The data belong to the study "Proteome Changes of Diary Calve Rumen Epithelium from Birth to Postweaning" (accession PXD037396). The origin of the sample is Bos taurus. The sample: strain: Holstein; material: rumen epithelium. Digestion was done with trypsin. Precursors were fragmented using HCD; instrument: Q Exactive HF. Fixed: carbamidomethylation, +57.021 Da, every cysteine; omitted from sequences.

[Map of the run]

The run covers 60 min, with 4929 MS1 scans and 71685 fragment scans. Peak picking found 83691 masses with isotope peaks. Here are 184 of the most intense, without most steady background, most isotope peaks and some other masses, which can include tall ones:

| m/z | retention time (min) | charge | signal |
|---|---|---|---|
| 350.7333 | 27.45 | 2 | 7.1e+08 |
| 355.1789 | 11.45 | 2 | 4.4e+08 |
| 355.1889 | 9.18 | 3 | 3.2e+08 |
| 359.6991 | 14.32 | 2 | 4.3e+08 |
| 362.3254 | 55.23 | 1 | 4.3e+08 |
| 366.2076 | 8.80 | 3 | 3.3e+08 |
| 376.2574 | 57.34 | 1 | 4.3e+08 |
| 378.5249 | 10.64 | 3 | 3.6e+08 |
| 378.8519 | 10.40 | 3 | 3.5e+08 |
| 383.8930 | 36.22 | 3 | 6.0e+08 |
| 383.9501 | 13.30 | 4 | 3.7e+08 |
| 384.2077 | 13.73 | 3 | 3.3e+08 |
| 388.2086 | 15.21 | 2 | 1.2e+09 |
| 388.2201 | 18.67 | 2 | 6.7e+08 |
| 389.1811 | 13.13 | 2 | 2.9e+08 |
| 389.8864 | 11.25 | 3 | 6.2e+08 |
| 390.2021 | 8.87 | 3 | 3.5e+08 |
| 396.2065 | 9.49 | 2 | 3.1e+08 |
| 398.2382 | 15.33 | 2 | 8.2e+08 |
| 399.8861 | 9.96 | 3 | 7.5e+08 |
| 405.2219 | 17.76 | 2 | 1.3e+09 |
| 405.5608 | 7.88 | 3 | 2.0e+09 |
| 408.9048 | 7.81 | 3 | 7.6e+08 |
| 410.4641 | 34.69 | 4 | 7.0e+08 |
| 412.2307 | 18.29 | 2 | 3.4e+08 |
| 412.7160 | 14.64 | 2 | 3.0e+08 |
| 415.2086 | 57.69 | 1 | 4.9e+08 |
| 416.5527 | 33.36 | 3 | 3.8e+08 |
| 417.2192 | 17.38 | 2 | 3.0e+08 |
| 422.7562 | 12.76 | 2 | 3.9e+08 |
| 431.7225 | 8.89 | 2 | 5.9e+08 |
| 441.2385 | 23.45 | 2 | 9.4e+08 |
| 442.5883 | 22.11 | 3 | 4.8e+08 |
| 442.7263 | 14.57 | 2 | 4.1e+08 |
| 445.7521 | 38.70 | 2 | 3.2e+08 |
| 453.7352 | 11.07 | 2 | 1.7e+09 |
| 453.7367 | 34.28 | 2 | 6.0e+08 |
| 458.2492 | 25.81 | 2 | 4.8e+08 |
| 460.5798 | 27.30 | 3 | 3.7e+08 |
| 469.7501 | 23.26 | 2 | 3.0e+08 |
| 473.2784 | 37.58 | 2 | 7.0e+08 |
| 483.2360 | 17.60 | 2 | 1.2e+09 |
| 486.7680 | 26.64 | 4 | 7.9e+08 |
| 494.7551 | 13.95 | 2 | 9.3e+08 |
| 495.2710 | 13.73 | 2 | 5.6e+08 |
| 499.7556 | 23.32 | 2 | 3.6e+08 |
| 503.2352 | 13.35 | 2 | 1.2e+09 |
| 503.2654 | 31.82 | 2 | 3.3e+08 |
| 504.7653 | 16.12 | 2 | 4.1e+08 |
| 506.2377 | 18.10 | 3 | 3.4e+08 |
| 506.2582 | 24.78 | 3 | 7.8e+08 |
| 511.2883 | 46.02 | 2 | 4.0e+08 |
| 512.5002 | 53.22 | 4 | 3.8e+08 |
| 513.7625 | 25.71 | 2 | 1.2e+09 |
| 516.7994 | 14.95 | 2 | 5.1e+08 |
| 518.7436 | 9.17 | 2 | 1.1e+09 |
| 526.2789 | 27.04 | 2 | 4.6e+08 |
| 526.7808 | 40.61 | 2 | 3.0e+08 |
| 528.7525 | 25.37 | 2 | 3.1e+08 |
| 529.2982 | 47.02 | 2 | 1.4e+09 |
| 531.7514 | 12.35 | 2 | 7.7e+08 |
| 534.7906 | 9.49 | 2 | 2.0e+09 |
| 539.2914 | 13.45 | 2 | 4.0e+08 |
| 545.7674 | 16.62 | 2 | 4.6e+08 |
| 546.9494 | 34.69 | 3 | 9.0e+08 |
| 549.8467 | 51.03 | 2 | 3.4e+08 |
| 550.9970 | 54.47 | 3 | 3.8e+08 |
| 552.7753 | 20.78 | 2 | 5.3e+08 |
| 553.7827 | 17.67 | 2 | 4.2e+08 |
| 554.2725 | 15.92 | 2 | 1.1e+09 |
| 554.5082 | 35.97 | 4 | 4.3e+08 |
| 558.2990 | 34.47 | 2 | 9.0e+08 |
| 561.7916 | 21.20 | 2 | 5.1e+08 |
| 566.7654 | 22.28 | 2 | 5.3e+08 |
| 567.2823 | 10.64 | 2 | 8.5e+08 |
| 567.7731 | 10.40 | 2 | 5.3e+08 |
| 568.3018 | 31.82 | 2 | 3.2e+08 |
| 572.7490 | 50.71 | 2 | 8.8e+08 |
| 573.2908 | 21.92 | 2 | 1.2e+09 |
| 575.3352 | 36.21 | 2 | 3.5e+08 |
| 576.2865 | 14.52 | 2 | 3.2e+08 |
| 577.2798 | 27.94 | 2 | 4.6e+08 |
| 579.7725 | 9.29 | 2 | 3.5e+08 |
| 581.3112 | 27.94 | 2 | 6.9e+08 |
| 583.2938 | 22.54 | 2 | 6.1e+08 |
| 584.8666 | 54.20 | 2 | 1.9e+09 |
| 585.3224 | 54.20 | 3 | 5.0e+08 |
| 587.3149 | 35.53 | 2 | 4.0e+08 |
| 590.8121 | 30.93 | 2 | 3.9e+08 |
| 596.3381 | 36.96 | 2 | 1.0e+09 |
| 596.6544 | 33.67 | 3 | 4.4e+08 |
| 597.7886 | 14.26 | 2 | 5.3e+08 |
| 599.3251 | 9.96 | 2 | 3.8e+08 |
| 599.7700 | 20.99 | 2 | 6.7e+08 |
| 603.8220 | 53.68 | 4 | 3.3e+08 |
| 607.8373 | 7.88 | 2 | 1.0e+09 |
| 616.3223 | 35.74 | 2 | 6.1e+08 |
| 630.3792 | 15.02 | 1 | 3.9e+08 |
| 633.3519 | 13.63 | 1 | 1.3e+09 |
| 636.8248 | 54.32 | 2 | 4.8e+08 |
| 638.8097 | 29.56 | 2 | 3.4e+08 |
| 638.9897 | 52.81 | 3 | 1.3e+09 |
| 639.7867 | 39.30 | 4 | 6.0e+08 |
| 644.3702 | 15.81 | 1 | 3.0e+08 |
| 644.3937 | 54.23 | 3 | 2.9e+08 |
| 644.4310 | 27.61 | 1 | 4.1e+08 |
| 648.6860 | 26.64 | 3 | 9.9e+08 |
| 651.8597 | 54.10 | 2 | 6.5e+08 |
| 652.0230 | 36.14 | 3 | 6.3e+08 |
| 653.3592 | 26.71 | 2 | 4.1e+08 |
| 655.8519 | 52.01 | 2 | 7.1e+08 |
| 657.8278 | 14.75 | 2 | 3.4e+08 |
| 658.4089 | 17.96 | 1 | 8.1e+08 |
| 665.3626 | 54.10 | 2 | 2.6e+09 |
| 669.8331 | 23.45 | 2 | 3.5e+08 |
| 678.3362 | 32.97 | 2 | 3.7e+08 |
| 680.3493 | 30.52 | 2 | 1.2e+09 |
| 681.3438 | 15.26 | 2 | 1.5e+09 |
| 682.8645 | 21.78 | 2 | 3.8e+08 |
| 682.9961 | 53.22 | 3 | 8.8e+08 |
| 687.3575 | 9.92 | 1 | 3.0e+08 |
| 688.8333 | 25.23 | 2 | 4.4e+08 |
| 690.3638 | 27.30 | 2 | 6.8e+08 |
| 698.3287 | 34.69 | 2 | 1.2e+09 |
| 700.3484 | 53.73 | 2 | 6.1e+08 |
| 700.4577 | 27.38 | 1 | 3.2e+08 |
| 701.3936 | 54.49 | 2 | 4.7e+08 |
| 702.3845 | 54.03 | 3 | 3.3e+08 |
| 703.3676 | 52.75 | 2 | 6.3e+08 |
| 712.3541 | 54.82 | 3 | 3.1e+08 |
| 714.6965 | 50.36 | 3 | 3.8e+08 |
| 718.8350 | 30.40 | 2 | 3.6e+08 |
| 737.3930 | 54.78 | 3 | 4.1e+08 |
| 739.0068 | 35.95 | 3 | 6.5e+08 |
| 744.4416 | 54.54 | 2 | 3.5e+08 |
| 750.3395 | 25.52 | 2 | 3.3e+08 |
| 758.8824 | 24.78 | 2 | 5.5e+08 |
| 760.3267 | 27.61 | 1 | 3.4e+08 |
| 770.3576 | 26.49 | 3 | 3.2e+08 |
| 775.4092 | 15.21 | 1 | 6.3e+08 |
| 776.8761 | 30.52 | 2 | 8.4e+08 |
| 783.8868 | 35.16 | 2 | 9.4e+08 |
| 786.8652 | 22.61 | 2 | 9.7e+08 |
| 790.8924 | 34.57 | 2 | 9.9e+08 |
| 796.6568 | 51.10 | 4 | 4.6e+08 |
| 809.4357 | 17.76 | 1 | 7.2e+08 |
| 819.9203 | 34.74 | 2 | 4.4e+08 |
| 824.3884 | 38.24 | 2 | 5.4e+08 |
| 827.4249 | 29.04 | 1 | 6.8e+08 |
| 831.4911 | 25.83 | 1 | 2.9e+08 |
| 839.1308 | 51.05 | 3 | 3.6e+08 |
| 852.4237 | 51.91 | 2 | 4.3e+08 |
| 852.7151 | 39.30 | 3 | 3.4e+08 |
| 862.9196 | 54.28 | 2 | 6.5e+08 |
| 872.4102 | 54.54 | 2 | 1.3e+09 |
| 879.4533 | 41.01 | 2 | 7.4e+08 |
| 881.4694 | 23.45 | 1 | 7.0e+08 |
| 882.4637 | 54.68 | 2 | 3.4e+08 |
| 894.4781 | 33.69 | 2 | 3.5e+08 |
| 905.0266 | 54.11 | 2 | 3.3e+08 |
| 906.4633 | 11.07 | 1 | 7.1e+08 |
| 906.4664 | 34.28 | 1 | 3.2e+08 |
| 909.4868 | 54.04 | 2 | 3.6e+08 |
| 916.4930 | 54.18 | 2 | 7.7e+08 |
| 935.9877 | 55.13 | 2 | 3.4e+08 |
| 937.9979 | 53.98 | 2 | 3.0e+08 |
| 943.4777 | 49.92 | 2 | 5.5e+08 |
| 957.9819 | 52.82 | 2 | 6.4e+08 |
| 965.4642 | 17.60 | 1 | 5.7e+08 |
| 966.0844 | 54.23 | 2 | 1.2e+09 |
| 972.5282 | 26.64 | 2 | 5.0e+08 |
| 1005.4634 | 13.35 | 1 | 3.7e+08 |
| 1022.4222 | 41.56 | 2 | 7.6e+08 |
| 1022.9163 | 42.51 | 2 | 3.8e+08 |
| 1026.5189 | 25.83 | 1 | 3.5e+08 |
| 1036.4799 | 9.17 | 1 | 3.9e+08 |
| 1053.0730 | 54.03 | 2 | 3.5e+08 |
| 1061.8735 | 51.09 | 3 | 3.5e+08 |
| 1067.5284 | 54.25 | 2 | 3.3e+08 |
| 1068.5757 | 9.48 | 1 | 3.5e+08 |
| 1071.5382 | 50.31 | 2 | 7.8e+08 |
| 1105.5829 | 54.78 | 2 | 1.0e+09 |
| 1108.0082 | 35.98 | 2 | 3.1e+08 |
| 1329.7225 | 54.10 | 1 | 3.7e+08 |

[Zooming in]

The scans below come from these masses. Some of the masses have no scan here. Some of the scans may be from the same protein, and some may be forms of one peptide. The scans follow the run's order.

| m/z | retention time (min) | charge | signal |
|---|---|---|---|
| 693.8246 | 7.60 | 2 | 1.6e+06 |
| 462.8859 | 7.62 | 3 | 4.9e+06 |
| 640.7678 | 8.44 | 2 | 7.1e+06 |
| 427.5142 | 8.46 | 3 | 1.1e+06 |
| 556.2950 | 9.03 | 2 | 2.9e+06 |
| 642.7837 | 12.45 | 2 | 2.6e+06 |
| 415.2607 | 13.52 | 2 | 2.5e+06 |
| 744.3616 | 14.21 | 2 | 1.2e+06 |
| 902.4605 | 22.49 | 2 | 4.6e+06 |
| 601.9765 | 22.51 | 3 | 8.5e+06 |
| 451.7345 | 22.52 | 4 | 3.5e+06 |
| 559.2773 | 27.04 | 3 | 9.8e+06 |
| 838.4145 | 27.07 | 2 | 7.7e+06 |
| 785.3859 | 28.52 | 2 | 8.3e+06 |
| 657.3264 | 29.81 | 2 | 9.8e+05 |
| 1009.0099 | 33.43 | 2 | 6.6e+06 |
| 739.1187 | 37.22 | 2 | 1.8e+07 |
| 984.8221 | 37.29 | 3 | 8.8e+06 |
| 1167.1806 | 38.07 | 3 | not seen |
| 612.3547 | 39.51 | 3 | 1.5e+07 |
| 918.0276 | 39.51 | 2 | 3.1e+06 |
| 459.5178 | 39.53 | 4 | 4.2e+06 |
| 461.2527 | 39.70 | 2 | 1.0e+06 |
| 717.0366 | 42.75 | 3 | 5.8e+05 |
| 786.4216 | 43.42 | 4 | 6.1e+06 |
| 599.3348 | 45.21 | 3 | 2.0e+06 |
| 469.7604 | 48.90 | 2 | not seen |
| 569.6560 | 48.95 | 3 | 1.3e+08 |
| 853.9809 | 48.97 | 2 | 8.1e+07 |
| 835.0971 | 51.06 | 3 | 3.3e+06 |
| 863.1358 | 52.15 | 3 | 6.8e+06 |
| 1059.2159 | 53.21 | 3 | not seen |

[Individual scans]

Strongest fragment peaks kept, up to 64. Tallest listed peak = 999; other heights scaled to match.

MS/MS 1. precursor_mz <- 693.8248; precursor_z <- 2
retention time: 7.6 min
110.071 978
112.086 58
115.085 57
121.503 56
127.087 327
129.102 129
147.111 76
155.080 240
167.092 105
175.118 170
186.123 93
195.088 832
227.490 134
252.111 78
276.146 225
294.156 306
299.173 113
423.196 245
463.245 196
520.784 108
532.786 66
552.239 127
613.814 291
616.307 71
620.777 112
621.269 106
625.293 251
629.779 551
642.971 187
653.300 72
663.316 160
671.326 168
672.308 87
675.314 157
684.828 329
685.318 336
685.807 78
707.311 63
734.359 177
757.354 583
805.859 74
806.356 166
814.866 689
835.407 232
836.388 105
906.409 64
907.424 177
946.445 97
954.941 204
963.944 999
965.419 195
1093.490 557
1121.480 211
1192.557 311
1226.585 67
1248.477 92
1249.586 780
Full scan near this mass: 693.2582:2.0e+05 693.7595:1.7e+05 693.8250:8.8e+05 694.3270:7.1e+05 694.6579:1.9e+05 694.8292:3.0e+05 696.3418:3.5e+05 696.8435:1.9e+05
Fragment matches:
mz,ion
147.111,y1 +K
463.245,y3 +CR
663.316,y5 +AE
734.359,y6 +A
835.407,y7 +T
1093.490,y9 +EE
1192.557,y10 +V
1249.586,y11 +G
625.293,y11^2+
195.088,b2 +HG
294.156,b3 +V
423.196,b4 +E
552.239,b5 +E
653.300,b6 +T
620.777,b11^2+
129.102,y1-H2O
946.445,y8-H2O
276.146,b3-H2O
906.409,b9-H2O
167.092,a2
684.828,prec-H2O^2+
685.318,prec-NH3^2+
110.071,imm. H
112.086,imm. R-NH3
Top candidate: HGVEETAAECRK, probability 0.99
From: 17beta-estradiol 17-dehydrogenase (HSD17B13, Q29RS1)

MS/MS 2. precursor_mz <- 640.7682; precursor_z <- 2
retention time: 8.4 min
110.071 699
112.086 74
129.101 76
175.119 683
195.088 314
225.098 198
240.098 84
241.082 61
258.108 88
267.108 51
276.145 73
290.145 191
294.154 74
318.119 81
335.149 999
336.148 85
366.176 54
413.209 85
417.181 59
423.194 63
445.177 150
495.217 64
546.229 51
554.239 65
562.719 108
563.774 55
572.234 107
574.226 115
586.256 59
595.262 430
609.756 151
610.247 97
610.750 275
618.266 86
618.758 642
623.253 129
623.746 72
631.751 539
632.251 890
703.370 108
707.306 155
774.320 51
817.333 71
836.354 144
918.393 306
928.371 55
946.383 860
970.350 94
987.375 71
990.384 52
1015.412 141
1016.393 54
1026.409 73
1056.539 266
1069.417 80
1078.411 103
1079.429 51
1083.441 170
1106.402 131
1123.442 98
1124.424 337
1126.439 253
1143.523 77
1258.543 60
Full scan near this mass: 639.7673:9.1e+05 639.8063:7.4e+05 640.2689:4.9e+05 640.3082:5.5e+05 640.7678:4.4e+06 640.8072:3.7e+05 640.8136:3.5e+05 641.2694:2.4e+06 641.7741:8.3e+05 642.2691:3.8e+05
Relative to scan 1, this peptide measures about 106.11 Da lighter. Shared peaks include that scan's b2 and b3. Moved by the same mass, divided by the ion's charge: that scan's y9 to 987.375 (y8 here), y11^2+ to 572.234 (y10^2+ here).
Fragment matches:
mz,ion
175.119,y1 +R
335.149,y2 +C
707.306,y6
836.354,y7 +E
987.375,y8 +E[+21.9819]
572.234,y10^2+ +GV
195.088,b2 +HG
294.154,b3 +V
445.177,b4 +E[+21.9819]
574.226,b5 +E
817.333,b8 +TAA
946.383,b9 +E
1106.402,b10 +C
318.119,y2-NH3
970.350,y8-NH3
1069.417,y9-NH3
1126.439,y10-NH3
276.145,b3-H2O
928.371,b9-H2O
417.181,a4
546.229,a5
1078.411,a10
631.751,prec-H2O^2+
632.251,prec-NH3^2+
110.071,imm. H
112.086,imm. R-NH3
Top candidate: HGVEETAAECR with a sodium ion in place of a proton (+21.982 Da) (unlocalised), probability 0.90
From: 17beta-estradiol 17-dehydrogenase (HSD17B13, Q29RS1)

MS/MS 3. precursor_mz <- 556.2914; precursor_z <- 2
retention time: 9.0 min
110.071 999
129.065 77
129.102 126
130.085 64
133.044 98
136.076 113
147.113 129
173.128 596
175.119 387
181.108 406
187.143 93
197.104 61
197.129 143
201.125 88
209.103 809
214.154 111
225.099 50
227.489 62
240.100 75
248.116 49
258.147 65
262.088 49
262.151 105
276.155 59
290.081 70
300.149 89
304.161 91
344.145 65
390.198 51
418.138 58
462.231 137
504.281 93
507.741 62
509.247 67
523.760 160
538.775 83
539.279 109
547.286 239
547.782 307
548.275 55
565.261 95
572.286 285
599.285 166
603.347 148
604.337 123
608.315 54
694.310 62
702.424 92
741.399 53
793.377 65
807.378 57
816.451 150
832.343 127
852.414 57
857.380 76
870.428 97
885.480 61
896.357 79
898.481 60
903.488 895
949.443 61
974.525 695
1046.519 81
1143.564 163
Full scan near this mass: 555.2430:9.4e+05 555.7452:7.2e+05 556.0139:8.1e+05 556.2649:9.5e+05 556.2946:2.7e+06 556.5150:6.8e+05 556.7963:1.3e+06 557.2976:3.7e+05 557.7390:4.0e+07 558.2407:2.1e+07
Fragment matches:
mz,ion
175.119,y1 +R
304.161,y2 +E
504.281,y4 +VT
603.347,y5 +V
816.451,y7 +NV
903.488,y8 +S
974.525,y9 +A
209.103,b2 +HA
509.247,b5 +SNV
608.315,b6 +V
885.480,y8-H2O
181.108,a2
547.286,prec-H2O^2+
547.782,prec-NH3^2+
173.128,int. VT-CO
201.125,int. VT
110.071,imm. H
Top candidate: HASNVVVTER, probability 0.90
From: Desmoglein-1 (DSG1, Q03763)

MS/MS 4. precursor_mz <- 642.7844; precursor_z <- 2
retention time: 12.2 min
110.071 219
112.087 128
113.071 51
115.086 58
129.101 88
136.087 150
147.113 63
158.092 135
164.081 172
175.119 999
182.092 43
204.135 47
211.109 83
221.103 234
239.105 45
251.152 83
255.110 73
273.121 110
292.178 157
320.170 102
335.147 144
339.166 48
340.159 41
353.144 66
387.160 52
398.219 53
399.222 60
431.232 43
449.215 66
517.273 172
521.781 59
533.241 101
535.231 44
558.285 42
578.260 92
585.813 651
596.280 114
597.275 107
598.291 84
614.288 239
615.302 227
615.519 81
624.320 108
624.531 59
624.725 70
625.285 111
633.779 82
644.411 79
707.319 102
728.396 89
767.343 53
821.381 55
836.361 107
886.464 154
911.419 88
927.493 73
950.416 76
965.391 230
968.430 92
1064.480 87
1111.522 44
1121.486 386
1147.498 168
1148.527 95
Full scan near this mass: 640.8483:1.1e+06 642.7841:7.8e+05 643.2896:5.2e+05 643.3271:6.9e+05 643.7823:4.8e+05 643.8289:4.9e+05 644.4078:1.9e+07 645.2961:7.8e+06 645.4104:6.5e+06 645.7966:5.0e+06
Against scan 2, this peptide measures about 4.03 Da heavier. Shared peaks include that scan's y1, y2, y6 and y7. Shifted by that mass: scan 2's b4 to 449.215, b5 to 578.260, b8 to 821.381, b9 to 950.416.
Fragment matches:
mz,ion
175.119,y1 +R
335.147,y2 +C
535.231,y4 +AE
707.319,y6 +TA
836.361,y7 +E
965.391,y8 +E
1064.480,y9 +V
1121.486,y10 +G
164.081,b1 +[+26.0157]-H
221.103,b2 +G
320.170,b3 +V
449.215,b4 +E
578.260,b5 +E
340.159,b6^2+ +T
821.381,b8 +AA
950.416,b9 +E
158.092,y1-NH3
136.087,a1
292.178,a3
633.779,prec-H2O^2+
110.071,imm. H
112.087,imm. R-NH3
Top candidate: [+26.0157]-HGVEETAAECR, probability 0.85; alternatively another sequence or form, probability 0.15
From: 17beta-estradiol 17-dehydrogenase (HSD17B13, Q29RS1)

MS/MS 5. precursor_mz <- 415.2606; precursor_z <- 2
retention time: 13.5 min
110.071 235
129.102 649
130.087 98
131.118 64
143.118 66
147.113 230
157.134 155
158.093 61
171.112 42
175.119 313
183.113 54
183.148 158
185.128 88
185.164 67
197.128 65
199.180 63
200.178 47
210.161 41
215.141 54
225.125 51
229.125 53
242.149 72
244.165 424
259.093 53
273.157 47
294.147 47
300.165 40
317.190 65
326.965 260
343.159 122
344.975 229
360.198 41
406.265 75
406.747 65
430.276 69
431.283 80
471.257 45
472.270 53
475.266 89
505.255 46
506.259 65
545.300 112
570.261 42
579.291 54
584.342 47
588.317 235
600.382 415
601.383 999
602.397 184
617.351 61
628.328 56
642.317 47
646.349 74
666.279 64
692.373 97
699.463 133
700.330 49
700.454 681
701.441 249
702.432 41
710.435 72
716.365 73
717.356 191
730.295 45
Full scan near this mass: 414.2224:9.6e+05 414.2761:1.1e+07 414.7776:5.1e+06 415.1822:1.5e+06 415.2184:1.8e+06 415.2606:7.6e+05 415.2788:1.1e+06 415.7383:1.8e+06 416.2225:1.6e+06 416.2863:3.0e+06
Fragment matches:
mz,ion
147.113,y1 +K
472.270,y4 +Q[-17.0265]TL
600.382,y5 +K
129.102,y1-H2O
130.087,y1-NH3
406.747,prec-NH3^2+
Top candidate: KTKQ[-17.0265]TLK, probability 0.25; alternatively KVADGLVK, probability 0.05; alternatively another sequence or form, probability 0.70
Another sequence also explains some of the peaks.
From: Ribosome quality control complex subunit NEMF (NEMF, A0A3Q1MSI2), if the peptide is right

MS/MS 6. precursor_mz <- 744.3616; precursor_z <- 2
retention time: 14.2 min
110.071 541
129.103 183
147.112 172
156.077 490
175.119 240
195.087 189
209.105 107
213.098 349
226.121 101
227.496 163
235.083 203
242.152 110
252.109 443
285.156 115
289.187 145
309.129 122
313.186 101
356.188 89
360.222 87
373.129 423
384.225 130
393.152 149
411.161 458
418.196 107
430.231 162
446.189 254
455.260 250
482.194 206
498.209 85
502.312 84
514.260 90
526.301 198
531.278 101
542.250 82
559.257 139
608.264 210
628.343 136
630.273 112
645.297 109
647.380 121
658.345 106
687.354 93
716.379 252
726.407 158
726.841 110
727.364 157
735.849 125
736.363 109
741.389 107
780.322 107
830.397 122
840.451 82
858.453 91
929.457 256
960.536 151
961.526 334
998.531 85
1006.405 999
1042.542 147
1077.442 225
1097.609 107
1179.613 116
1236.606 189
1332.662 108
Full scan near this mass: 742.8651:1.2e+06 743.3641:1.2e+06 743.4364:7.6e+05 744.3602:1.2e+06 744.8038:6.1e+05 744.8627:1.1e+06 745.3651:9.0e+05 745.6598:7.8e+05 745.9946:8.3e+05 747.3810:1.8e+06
Fragment matches:
mz,ion
156.077,y1 +H
213.098,y2 +G
373.129,y3 +C
630.273,y6 +ASV
830.397,y8 +TV
929.457,y9 +V
1042.542,y10 +I
1179.613,y11 +H
1236.606,y12 +G
687.354,y13^2+ +H
252.109,b2 +NH
309.129,b3 +G
446.189,b4 +H
658.345,b6 +IV
858.453,b8 +TV
1332.662,b13
195.087,y2-H2O
235.083,b2-NH3
542.250,b5-NH3
741.389,b7-H2O
840.451,b8-H2O
998.531,b10-H2O
418.196,a4
735.849,prec-NH3^2+
110.071,imm. H
Top candidate: NHGHIVTVASVCGH, probability 0.99
From: 17beta-estradiol 17-dehydrogenase (HSD17B13, Q29RS1)

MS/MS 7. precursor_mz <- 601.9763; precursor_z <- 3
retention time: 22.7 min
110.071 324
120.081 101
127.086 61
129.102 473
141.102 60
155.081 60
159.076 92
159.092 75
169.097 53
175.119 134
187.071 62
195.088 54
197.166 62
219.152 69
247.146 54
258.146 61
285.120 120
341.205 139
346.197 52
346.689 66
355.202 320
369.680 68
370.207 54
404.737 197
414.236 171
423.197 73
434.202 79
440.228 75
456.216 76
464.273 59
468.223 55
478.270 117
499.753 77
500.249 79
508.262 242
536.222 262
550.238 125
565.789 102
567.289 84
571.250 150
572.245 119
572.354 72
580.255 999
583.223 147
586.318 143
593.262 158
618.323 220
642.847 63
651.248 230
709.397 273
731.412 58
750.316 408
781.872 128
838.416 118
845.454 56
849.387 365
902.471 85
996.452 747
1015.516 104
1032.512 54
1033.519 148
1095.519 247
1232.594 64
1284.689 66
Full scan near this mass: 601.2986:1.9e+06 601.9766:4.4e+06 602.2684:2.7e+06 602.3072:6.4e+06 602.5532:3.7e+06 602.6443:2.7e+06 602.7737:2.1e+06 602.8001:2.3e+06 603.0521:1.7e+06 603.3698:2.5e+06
Fragment matches:
mz,ion
175.119,y1 +R
536.222,y4 +CSN
651.248,y5 +D
750.316,y6 +V
849.387,y7 +V
996.452,y8 +F
1095.519,y9 +V
1232.594,y10 +H
781.872,y14^2+
838.416,y15^2+ +L
709.397,b7
355.202,b7^2+
404.737,b8^2+ +V
478.270,b9^2+ +F
141.102,b3-H2O^2+
346.197,b7-H2O^2+
346.689,b7-NH3^2+
247.146,int. VF
110.071,imm. H
120.081,imm. F
Top candidate: KLGATTHVFVVDCSNR, probability 0.99
From: 17beta-estradiol 17-dehydrogenase (HSD17B13, Q29RS1)

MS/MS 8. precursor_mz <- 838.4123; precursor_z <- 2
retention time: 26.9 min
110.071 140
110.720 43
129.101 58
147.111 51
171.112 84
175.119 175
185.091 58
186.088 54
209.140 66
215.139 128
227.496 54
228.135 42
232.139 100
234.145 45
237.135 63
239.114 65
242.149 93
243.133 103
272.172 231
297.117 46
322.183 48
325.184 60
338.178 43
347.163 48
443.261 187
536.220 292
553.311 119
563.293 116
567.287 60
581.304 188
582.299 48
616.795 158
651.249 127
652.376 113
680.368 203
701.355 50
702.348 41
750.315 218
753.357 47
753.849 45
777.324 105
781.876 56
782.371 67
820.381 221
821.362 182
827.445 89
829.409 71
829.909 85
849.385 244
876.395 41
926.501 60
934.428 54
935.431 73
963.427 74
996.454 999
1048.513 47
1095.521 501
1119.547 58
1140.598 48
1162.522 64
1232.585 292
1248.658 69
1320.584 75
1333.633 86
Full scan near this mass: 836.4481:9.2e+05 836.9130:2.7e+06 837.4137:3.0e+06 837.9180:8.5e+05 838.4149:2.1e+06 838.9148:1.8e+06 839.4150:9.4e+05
Compared with scan 7, this peptide measures about 128.10 Da lighter. Recurring here: scan 7's y4, y5, y6, y7, y8, y9, y10 and y14^2+. Shifted by that mass: that scan's b7 to 581.304 (b6 here).
Fragment matches:
mz,ion
175.119,y1 +R
536.220,y4 +CSN
651.249,y5 +D
750.315,y6 +V
849.385,y7 +V
996.454,y8 +F
1095.521,y9 +V
1232.585,y10 +H
616.795,y10^2+
1333.633,y11 +T
753.357,y13^2+ +AT
781.876,y14^2+ +G
171.112,b2 +LG
242.149,b3 +A
581.304,b6 +TTH
680.368,b7 +V
827.445,b8 +F
926.501,b9 +V
1140.598,b11 +VD
325.184,b4-H2O
563.293,b6-H2O
553.311,a6
652.376,a7
829.409,prec-H2O^2+
829.909,prec-NH3^2+
209.140,int. HV-CO
237.135,int. HV
239.114,int. TH
338.178,int. THV
110.071,imm. H
782.371,y14^2+ M+1
Top candidate: LGATTHVFVVDCSNR, probability 0.99
From: 17beta-estradiol 17-dehydrogenase (HSD17B13, Q29RS1)

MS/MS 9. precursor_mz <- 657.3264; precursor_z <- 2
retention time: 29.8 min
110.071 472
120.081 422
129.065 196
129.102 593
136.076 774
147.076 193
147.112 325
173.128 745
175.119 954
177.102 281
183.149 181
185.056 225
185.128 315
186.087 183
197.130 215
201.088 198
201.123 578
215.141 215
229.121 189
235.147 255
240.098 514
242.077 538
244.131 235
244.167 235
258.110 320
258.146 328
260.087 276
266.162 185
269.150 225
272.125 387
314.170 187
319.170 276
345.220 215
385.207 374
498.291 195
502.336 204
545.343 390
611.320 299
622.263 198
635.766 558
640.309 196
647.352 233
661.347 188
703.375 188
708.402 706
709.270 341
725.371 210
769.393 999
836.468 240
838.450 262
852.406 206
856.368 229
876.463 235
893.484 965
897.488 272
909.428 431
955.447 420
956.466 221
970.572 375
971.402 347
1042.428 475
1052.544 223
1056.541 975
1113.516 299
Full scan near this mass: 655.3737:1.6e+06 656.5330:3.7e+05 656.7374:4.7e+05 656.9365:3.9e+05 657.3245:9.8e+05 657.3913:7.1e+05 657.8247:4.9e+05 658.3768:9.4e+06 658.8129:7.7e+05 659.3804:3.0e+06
Fragment matches:
mz,ion
175.119,y1 +R
345.220,y3 +AV
545.343,y5 +SL
708.402,y6 +Y
836.468,y7 +Q
893.484,y8 +G
1056.541,y9 +Y
258.110,b2 +EQ
876.463,y8-NH3
240.098,b2-H2O
136.076,imm. Y
Top candidate: EQYGQYSLAVR, probability 0.99
From: Desmoglein-1 (DSG1, Q03763)

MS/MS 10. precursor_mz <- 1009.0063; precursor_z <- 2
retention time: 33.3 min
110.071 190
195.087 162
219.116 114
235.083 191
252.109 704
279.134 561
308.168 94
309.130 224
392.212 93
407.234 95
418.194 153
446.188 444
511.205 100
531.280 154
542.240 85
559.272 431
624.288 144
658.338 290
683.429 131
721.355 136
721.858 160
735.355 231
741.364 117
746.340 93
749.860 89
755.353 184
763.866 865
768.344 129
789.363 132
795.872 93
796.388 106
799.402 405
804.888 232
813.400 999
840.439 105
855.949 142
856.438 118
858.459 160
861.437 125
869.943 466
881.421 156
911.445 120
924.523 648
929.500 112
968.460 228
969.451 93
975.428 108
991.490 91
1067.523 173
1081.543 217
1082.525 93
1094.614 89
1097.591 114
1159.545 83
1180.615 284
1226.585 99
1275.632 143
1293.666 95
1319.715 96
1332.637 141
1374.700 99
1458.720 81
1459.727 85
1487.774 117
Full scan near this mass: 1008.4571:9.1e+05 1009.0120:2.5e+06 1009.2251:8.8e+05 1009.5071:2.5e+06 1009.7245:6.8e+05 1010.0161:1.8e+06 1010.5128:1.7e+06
Compared with scan 6, the neutral mass is about 529.29 Da heavier. The peaks in common include that scan's b2, b3, b4, b6, b8 and b13. Moved by the same mass: that scan's y6 to 1159.545 (y11 here), y9 to 1458.720 (y14 here).
Fragment matches:
mz,ion
279.134,y2 +PY
392.212,y3 +I
1159.545,y11
1458.720,y14 +VTV
252.109,b2 +NH
309.130,b3 +G
446.188,b4 +H
559.272,b5 +I
658.338,b6 +V
858.459,b8 +TV
929.500,b9 +A
1275.632,b12 +SVC
1332.637,b13 +G
735.355,b14^2+ +H
763.866,b15^2+ +G
813.400,b16^2+ +V
869.943,b17^2+ +I
235.083,b2-NH3
542.240,b5-NH3
840.439,b8-H2O
1097.591,b11-H2O
755.353,b15-NH3^2+
804.888,b16-NH3^2+
861.437,b17-NH3^2+
418.194,a4
531.280,a5
195.087,int. HG
110.071,imm. H
1459.727,y14 M+1
Top candidate: NHGHIVTVASVCGHGVIPY, probability 0.99
From: 17beta-estradiol 17-dehydrogenase (HSD17B13, Q29RS1)

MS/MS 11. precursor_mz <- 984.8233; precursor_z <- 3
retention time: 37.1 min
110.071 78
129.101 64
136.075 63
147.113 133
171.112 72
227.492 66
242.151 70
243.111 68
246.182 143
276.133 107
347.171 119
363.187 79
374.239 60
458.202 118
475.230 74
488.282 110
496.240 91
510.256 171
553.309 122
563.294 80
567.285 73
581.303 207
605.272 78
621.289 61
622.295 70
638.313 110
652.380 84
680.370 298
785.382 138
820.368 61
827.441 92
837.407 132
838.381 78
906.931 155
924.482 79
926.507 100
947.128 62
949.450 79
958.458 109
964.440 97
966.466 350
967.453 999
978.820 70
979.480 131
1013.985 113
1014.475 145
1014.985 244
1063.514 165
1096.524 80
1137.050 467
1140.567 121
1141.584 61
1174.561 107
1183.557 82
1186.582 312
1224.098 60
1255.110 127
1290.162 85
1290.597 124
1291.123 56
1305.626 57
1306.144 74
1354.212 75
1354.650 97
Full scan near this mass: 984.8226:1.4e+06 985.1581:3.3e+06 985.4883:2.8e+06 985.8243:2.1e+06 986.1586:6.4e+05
Compared with scan 8, the neutral mass is about 1276.64 Da heavier. Shared peaks include scan 8's b2, b3, b6, b7, b8 and b9. Shifted by that mass, divided by the ion's charge: scan 8's y10^2+ to 1255.110 (y21^2+ here).
Fragment matches:
mz,ion
147.113,y1 +K
246.182,y2 +V
374.239,y3 +Q
488.282,y4 +N
924.482,y8
906.931,y15^2+
964.440,y16^2+ +D
1013.985,y17^2+ +V
1063.514,y18^2+ +V
1137.050,y19^2+ +F
1186.582,y20^2+ +V
1255.110,y21^2+ +H
1305.626,y22^2+ +T
947.128,y25^3+ +GAT
171.112,b2 +LG
242.151,b3 +A
581.303,b6 +TTH
680.370,b7 +V
827.441,b8 +F
926.507,b9 +V
958.458,b17^2+
1014.985,b18^2+ +I
1096.524,b19^2+ +Y
1183.557,b21^2+ +SS
129.101,y1-H2O
563.294,b6-H2O
949.450,b17-H2O^2+
1174.561,b21-H2O^2+
1224.098,b22-H2O^2+
553.309,a6
652.380,a7
978.820,prec-H2O^3+
243.111,int. NQ
110.071,imm. H
136.075,imm. Y
Top candidate: LGATTHVFVVDCSNREEIYSSVNQVK, probability 0.99
From: 17beta-estradiol 17-dehydrogenase (HSD17B13, Q29RS1)

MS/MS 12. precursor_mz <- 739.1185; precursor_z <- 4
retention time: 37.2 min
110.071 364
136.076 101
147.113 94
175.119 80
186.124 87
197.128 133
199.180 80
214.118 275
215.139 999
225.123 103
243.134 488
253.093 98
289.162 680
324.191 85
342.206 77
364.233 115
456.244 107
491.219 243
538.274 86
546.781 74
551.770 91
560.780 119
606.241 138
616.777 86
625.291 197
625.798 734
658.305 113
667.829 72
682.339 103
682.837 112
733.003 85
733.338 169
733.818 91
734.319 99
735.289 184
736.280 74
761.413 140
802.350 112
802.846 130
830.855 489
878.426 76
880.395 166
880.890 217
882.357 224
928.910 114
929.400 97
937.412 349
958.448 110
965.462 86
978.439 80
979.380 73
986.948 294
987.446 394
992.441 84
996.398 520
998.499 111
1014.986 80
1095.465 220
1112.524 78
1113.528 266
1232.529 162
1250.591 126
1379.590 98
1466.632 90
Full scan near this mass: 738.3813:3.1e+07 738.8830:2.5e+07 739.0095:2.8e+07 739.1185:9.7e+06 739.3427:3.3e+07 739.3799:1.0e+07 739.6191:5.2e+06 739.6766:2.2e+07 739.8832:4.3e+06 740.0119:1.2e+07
Fragment matches: none
Top candidate: no reliable match

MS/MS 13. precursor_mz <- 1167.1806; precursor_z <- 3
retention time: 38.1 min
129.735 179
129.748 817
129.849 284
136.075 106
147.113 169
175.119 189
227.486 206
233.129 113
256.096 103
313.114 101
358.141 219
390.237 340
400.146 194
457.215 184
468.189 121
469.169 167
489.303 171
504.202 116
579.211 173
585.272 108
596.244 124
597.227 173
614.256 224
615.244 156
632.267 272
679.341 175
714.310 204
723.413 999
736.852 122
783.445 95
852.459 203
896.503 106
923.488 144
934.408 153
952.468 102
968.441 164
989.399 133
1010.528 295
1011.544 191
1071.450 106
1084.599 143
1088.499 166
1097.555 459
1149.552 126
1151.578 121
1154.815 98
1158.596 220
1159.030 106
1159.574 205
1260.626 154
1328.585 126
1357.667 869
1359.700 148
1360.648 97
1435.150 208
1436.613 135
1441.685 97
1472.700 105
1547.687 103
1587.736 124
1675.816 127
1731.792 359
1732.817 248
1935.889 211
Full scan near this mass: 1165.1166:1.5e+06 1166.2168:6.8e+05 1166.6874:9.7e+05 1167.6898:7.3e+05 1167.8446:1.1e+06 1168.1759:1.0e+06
Fragment matches:
mz,ion
147.113,y1 +K
390.237,y4 +SGV
489.303,y5 +V
723.413,y7 +PH
852.459,y8 +E
923.488,y9 +A
1010.528,y10 +S
1097.555,y11 +S
1260.626,y12 +Y
1357.667,y13 +P
679.341,y13^2+
1472.700,y14 +D
736.852,y14^2+
1587.736,y15 +D
1731.792,y17 +GS
1935.889,y19 +GF
968.441,y19^2+
256.096,b3 +[-17.0265]-QGS
313.114,b4 +G
400.146,b5 +S
615.244,b7 +SQ
469.169,b6-H2O
597.227,b7-H2O
136.075,imm. Y
Top candidate: [-17.0265]-QGSGSSQPM[+15.9949]EVQEGYGFGSDDPYSSAEPHVSGVK, probability 0.90
From: Transcription intermediary factor 1-beta (TRIM28, E1BJG5)

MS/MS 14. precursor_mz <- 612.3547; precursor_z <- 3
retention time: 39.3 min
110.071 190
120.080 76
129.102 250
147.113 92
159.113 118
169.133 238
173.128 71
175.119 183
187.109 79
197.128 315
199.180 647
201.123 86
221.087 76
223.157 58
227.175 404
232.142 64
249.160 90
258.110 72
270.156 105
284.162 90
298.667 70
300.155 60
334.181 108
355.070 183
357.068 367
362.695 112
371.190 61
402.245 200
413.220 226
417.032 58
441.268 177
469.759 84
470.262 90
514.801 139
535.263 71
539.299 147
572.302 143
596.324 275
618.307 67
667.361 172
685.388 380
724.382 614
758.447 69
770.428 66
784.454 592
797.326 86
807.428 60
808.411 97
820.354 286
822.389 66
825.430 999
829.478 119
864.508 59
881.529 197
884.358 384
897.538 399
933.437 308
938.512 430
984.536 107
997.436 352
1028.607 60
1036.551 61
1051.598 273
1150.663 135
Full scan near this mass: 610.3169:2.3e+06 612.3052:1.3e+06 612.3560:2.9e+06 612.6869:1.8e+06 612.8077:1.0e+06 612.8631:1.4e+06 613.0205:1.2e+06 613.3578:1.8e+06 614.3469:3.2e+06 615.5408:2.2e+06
Fragment matches:
mz,ion
175.119,y1 +R
232.142,y2 +G
402.245,y4 +GI
539.299,y5 +H
270.156,y5^2+
596.324,y6 +G
298.667,y6^2+
667.361,y7 +A
334.181,y7^2+
724.382,y8 +G
362.695,y8^2+
825.430,y9 +T
413.220,y9^2+
938.512,y10 +I
469.759,y10^2+
1051.598,y11 +L
1150.663,y12 +V
572.302,b6
685.388,b7 +I
784.454,b8 +V
897.538,b9 +L
807.428,y9-H2O
808.411,y9-NH3
159.113,int. SV-CO
187.109,int. SV
258.110,int. AGE
300.155,int. GEI
371.190,int. AGEI
110.071,imm. H
470.262,y10^2+ M+1
Top candidate: KSVAGEIVLITGAGHGIGR, probability 0.99
From: 17beta-estradiol 17-dehydrogenase (HSD17B13, Q29RS1)
Probably mixed in: LLLSDM[+15.9949]WSSR (2+, m/z 612.31): b2 227.175, y4 535.263, y6 797.326, y7 884.358, y8 997.436

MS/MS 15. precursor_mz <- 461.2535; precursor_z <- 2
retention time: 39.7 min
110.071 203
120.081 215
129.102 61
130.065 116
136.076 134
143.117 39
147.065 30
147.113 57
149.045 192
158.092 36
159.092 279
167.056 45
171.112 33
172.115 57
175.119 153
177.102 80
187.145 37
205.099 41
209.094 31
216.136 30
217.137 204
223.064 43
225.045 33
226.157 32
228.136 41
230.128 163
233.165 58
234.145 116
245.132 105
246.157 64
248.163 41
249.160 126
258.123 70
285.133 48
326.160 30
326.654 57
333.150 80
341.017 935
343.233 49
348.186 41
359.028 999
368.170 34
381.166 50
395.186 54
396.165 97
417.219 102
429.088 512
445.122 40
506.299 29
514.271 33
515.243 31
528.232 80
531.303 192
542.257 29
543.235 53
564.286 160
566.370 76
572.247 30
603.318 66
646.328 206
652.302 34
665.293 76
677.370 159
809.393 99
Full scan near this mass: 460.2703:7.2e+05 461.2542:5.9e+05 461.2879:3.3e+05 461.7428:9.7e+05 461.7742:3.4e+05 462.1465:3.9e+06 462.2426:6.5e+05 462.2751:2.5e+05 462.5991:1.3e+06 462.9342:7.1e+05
Fragment matches:
mz,ion
175.119,y1 +R
417.219,y5
564.286,y6 +F
677.370,y7 +L
245.132,b2 +ML
158.092,y1-NH3
217.137,a2
120.081,imm. F
Top candidate: MLLFGGAGR, probability 0.98
From: Olfactomedin like 1 (OLFML1, F1N583)

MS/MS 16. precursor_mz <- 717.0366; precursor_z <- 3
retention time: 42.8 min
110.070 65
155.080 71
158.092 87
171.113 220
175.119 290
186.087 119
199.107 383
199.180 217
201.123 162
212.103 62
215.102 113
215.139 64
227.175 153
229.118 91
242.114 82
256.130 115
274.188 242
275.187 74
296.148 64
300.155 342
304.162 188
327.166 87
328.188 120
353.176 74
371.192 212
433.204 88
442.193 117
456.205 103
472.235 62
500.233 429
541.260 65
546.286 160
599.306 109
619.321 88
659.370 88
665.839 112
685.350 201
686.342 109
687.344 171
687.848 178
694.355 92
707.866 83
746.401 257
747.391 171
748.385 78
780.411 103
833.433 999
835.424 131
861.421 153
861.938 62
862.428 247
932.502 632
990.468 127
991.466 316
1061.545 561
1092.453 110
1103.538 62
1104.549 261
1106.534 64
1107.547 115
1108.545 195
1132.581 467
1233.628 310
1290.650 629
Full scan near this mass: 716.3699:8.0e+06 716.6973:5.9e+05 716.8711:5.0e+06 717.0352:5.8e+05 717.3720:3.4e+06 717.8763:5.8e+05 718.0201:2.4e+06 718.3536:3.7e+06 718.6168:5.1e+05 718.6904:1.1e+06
Fragment matches:
mz,ion
619.321,y5
780.411,y14^2+
861.938,y15^2+ +Y
186.087,b2 +NA
687.344,b7
687.848,y12-NH3^2+
158.092,a2
Top candidate: NAGAIYPADLLSTKDEEITK, probability 0.50; alternatively another sequence or form, probability 0.50
From: 17beta-estradiol 17-dehydrogenase (HSD17B13, Q29RS1), if the peptide is right

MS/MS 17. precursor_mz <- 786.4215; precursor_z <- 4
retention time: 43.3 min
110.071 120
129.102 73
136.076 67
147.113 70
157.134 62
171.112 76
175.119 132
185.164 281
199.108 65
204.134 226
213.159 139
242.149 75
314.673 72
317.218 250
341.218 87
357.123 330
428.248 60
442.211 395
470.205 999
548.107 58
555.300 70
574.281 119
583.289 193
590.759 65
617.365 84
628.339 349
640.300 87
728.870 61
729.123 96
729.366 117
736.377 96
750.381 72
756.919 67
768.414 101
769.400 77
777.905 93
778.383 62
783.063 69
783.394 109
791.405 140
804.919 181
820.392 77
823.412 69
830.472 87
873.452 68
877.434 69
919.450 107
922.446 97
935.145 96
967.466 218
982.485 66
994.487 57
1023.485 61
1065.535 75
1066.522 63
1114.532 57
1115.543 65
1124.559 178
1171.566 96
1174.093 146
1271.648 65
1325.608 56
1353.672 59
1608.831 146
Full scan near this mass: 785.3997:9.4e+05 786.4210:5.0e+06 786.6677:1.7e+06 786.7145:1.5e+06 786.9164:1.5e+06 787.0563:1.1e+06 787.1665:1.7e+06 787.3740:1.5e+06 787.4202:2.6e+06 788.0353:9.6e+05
Fragment matches:
mz,ion
175.119,y1 +R
617.365,y5
830.472,y7 +NV
1608.831,y14
804.919,y14^2+
873.452,y15^2+ +H
982.485,y17^2+ +SM
1124.559,y20^2+ +GNL
1174.093,y21^2+ +V
783.063,y21^3+
213.159,b2 +VI
341.218,b3 +Q
185.164,a2
110.071,imm. H
783.394,y21^3+ M+1
Top candidate: VIQPTSGIVGNLSMHPELSNTHNVIVTER, probability 0.90
From: Desmoglein-1 (DSG1, Q03763)

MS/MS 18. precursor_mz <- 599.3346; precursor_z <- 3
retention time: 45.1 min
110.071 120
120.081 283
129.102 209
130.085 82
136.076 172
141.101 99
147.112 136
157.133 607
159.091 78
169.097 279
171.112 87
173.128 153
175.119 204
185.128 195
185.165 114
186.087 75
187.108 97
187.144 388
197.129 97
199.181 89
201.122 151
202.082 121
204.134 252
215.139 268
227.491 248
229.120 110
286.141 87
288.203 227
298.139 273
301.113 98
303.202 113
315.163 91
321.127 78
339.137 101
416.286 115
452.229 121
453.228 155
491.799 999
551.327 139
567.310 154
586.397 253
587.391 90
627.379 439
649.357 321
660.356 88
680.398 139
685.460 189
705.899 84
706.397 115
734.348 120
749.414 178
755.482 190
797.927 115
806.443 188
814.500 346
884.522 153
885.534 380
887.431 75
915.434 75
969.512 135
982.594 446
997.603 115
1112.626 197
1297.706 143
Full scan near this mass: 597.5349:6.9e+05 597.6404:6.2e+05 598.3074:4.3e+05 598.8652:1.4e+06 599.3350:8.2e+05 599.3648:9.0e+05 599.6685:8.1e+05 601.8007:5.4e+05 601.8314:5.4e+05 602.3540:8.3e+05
Fragment matches:
mz,ion
175.119,y1 +R
288.203,y2 +L
627.379,y5 +PLE
755.482,y6 +K
884.522,y7 +E
997.603,y8 +L
1112.626,y9 +D
1297.706,y11 +GQ
649.357,y11^2+
705.899,y12^2+ +L
749.414,y13^2+ +S
806.443,y14^2+ +N
185.128,b2 +AL
797.927,y14-NH3^2+
157.133,a2
301.113,int. GQD
315.163,int. LNS
706.397,y12^2+ M+1
Top candidate: ALNSLGQDLEKPLELR, probability 0.99
From: Desmoglein-1 (DSG1, Q03763)

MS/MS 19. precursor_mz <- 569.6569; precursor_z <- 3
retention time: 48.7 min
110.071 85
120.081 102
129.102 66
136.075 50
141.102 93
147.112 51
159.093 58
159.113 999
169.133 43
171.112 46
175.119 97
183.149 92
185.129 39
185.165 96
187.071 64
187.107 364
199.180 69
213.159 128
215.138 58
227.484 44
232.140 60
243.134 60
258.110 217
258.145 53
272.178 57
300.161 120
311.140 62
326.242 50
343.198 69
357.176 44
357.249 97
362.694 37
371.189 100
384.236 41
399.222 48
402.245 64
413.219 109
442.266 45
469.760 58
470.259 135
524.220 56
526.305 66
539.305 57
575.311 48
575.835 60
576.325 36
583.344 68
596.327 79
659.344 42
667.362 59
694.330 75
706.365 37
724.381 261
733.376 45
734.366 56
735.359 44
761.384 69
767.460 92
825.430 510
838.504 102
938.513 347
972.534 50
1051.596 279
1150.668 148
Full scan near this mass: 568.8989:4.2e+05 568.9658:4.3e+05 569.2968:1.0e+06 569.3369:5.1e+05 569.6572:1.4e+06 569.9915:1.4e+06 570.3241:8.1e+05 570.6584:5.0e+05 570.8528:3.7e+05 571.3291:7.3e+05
Against scan 14, this peptide measures about 128.09 Da lighter. Shared peaks include that scan's y8, y8^2+, y9, y9^2+, y10, y10^2+, y11 and y12.
Fragment matches:
mz,ion
175.119,y1 +R
232.140,y2 +G
402.245,y4 +GI
539.305,y5 +H
596.327,y6 +G
667.362,y7 +A
724.381,y8 +G
362.694,y8^2+
825.430,y9 +T
413.219,y9^2+
938.513,y10 +I
469.760,y10^2+
1051.596,y11 +L
526.305,y11^2+
1150.668,y12 +V
575.835,y12^2+
187.107,b2 +SV
258.145,b3 +A
384.236,y4-H2O
159.113,a2
171.112,int. VA
185.165,int. IV-CO
187.071,int. GE
213.159,int. IV
215.138,int. IT
243.134,int. EI
258.110,int. AGE
326.242,int. IVL
343.198,int. ITGA
357.176,int. VAGE
371.189,int. AGEI
399.222,int. GEIV
110.071,imm. H
Top candidate: SVAGEIVLITGAGHGIGR, probability 0.99
From: 17beta-estradiol 17-dehydrogenase (HSD17B13, Q29RS1)

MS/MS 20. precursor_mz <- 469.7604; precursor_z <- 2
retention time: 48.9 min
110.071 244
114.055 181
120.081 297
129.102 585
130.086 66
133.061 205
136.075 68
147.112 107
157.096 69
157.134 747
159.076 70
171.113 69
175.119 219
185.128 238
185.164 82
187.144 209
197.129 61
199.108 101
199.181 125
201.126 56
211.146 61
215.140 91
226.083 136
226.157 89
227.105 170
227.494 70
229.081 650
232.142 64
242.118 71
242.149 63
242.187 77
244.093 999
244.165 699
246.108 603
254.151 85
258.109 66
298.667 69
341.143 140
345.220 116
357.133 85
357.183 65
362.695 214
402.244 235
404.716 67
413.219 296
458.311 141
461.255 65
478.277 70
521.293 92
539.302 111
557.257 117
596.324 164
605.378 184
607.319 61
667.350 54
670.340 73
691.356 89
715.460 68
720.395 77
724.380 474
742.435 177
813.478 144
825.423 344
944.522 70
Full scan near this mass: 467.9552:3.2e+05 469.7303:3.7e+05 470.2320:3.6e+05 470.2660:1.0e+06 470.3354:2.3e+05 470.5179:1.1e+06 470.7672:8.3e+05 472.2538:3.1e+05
Relative to scan 19, this peptide measures about 768.44 Da lighter. Recurring here: scan 19's y2, y4, y5, y6, y8, y8^2+, y9 and y9^2+.
Fragment matches:
mz,ion
175.119,y1 +R
232.142,y2 +G
345.220,y3 +I
402.244,y4 +G
539.302,y5 +H
596.324,y6 +G
298.667,y6^2+
724.380,y8 +GA
362.695,y8^2+
825.423,y9 +T
413.219,y9^2+
215.140,b2 +IT
197.129,b2-H2O
254.151,b3-H2O
187.144,a2
244.165,a3
461.255,prec-NH3^2+
110.071,imm. H
Top candidate: ITGAGHGIGR, probability 0.99
From: 17beta-estradiol 17-dehydrogenase (HSD17B13, Q29RS1)

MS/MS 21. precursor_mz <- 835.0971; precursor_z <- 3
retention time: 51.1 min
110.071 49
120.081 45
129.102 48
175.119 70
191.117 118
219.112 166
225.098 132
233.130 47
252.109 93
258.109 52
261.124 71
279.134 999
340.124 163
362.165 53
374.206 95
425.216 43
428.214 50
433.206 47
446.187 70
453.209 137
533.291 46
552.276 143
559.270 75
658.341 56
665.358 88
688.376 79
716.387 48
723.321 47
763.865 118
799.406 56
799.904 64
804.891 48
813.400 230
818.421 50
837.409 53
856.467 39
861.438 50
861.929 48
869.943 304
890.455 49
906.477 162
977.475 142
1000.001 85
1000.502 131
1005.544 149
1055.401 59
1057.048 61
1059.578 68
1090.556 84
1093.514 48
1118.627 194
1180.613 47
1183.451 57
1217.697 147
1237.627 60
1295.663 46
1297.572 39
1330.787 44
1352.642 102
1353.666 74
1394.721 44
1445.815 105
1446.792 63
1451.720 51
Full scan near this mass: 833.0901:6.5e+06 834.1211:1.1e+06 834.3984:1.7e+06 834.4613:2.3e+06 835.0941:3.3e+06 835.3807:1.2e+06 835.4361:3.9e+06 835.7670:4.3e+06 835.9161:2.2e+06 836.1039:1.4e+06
Against scan 10, this peptide measures about 486.27 Da heavier. Shared peaks include that scan's b2, b4, b5, b6, b15^2+, b16^2+, b17^2+ and y2.
Fragment matches:
mz,ion
279.134,y2 +PY
252.109,b2 +NH
446.187,b4 +GH
559.270,b5 +I
658.341,b6 +V
763.865,b15^2+
813.400,b16^2+ +V
869.943,b17^2+ +I
1000.001,b19^2+ +PY
261.124,y2-H2O
374.206,y3-H2O
804.891,b16-NH3^2+
110.071,imm. H
1000.502,b19^2+ M+1
Top candidate: NHGHIVTVASVCGHGVIPYLIPY, probability 0.90
From: 17beta-estradiol 17-dehydrogenase (HSD17B13, Q29RS1)

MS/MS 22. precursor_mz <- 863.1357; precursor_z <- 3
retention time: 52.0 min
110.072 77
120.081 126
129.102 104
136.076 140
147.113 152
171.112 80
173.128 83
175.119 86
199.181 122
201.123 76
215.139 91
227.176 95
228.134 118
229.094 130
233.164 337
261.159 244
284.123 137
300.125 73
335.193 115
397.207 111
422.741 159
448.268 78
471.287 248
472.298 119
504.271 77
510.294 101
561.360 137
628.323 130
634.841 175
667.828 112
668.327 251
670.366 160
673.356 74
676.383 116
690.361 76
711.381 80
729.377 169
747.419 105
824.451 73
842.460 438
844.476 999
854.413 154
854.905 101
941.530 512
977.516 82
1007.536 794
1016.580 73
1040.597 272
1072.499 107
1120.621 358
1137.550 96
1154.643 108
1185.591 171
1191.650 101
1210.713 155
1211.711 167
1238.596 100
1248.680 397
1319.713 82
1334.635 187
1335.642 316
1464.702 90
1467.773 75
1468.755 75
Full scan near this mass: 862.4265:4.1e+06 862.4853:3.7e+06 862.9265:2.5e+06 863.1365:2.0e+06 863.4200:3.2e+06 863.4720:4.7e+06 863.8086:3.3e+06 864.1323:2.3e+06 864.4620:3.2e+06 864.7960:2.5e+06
Fragment matches:
mz,ion
147.113,y1 +K
335.193,y3 +ST
448.268,y4 +L
561.360,y5 +L
676.383,y6 +D
747.419,y7 +A
844.476,y8 +P
422.741,y8^2+
1007.536,y9 +Y
504.271,y9^2+
1120.621,y10 +I
1191.650,y11 +A
1248.680,y12 +G
1319.713,y13 +A
628.323,b6
729.377,b7 +T
842.460,b8 +I
941.530,b9 +V
1040.597,b10 +V
1154.643,b11 +N
634.841,b12^2+ +N
670.366,b13^2+ +A
1467.773,b15 +GA
129.102,y1-H2O
397.207,b4-NH3
824.451,b8-H2O
690.361,b14-NH3^2+
173.128,int. VT-CO
199.181,int. LL-CO
201.123,int. VT
215.139,int. TI
227.176,int. LL
229.094,int. NN
284.123,int. PAD
510.294,int. PADLL
136.076,imm. Y
Top candidate: KEVGDVTIVVNNAGAIYPADLLSTK, probability 0.99
From: 17beta-estradiol 17-dehydrogenase (HSD17B13, Q29RS1)

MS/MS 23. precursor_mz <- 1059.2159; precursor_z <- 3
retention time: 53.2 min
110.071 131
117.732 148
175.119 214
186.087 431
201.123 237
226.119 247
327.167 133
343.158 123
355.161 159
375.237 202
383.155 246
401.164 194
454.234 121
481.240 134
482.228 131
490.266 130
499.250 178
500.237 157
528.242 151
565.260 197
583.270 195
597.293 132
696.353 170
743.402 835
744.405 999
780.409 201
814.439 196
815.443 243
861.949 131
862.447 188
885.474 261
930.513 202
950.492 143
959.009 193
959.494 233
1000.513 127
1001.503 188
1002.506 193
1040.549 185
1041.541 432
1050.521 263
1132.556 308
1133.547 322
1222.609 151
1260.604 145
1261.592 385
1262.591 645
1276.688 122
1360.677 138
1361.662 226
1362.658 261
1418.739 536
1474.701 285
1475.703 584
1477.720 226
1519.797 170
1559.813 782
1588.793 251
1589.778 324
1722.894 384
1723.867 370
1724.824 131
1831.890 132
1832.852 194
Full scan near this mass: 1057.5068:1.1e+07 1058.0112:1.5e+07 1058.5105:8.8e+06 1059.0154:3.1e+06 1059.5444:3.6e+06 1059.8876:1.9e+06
Fragment matches:
mz,ion
862.447,y7
1050.521,y9 +ST
1276.688,y11 +LL
1559.813,y14 +PAD
780.409,y14^2+
1722.894,y15 +Y
861.949,y15^2+
1132.556,y21^2+
401.164,b4
500.237,b5 +V
1222.609,y23-H2O^2+
383.155,b4-H2O
482.228,b5-H2O
583.270,b6-H2O
696.353,b7-H2O
201.123,a2
Top candidate: EVGDVTIVVNN[+0.9840]AGAIYPADLLSTKDEEITK, probability 0.35; alternatively EVGDVTIVVN[+0.9840]NAGAIYPADLLSTKDEEITK, probability 0.35; alternatively EVGDVTIVVNNAGAIYPADLLSTKDEEITK picked at isotope +1, probability 0.15; alternatively another sequence or form, probability 0.15
From: 17beta-estradiol 17-dehydrogenase (HSD17B13, Q29RS1)

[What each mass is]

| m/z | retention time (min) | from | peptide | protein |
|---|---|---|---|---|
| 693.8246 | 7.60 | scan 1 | HGVEETAAECRK | HSD17B13 |
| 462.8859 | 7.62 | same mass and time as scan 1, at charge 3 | HGVEETAAECRK | HSD17B13 |
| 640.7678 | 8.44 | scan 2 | HGVEETAAECR and a sodium ion in place of a proton (+21.982 Da), position not fixed by the fragments | HSD17B13 |
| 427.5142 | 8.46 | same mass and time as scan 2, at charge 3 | HGVEETAAECR + a sodium ion in place of a proton (+21.982 Da) (site open) | HSD17B13 |
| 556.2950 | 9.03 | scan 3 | HASNVVVTER | DSG1 |
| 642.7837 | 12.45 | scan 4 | [+26.0157]-HGVEETAAECR | HSD17B13 |
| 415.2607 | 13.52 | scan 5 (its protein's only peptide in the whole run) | KTKQ[-17.0265]TLK (only a guess) | NEMF, if the peptide is right (rests on one peptide) |
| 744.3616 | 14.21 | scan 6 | NHGHIVTVASVCGH | HSD17B13 |
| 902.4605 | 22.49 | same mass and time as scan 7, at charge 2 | KLGATTHVFVVDCSNR | HSD17B13 |
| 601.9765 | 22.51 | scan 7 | KLGATTHVFVVDCSNR | HSD17B13 |
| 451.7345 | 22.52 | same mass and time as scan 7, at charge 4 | KLGATTHVFVVDCSNR | HSD17B13 |
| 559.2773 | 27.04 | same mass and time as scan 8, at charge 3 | LGATTHVFVVDCSNR | HSD17B13 |
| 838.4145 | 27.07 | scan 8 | LGATTHVFVVDCSNR | HSD17B13 |
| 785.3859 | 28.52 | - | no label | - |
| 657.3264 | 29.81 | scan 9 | EQYGQYSLAVR | DSG1 |
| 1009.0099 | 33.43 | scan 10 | NHGHIVTVASVCGHGVIPY | HSD17B13 |
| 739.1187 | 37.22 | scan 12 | no label | - |
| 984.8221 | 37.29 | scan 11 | LGATTHVFVVDCSNREEIYSSVNQVK | HSD17B13 |
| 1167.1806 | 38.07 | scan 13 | [-17.0265]-QGSGSSQPM[+15.9949]EVQEGYGFGSDDPYSSAEPHVSGVK | TRIM28 |
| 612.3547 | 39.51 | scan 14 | KSVAGEIVLITGAGHGIGR | HSD17B13 |
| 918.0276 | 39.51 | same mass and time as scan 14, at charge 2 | KSVAGEIVLITGAGHGIGR | HSD17B13 |
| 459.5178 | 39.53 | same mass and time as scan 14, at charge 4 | KSVAGEIVLITGAGHGIGR | HSD17B13 |
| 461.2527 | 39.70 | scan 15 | MLLFGGAGR | OLFML1 |
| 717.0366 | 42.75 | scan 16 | NAGAIYPADLLSTKDEEITK (only a guess) | HSD17B13, if the peptide is right |
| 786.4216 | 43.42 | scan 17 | VIQPTSGIVGNLSMHPELSNTHNVIVTER | DSG1 |
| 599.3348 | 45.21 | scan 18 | ALNSLGQDLEKPLELR | DSG1 |
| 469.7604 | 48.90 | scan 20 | ITGAGHGIGR | HSD17B13 |
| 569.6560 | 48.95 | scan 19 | SVAGEIVLITGAGHGIGR | HSD17B13 |
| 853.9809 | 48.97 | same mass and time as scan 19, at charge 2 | SVAGEIVLITGAGHGIGR | HSD17B13 |
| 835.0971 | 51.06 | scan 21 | NHGHIVTVASVCGHGVIPYLIPY | HSD17B13 |
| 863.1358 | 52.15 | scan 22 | KEVGDVTIVVNNAGAIYPADLLSTK | HSD17B13 |
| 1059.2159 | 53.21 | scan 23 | EVGDVTIVVNN[+0.9840]AGAIYPADLLSTKDEEITK (modification uncertain) | HSD17B13 |

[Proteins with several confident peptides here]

- Scans 1, 2, 4, 6, 7, 8, 10, 11, 14, 19, 20, 21, 22 and 23: 13 peptides of 17beta-estradiol 17-dehydrogenase (HSD17B13, Q29RS1). These scans cover residues 32-50, 71-139 and 163-185 of its 300 residues. Scan 16 may belong here too.
- Scans 3, 9, 17 and 18: 4 peptides of Desmoglein-1 (DSG1, Q03763). These scans cover residues 129-144, 228-238, 864-873 and 932-960 of its 1043 residues.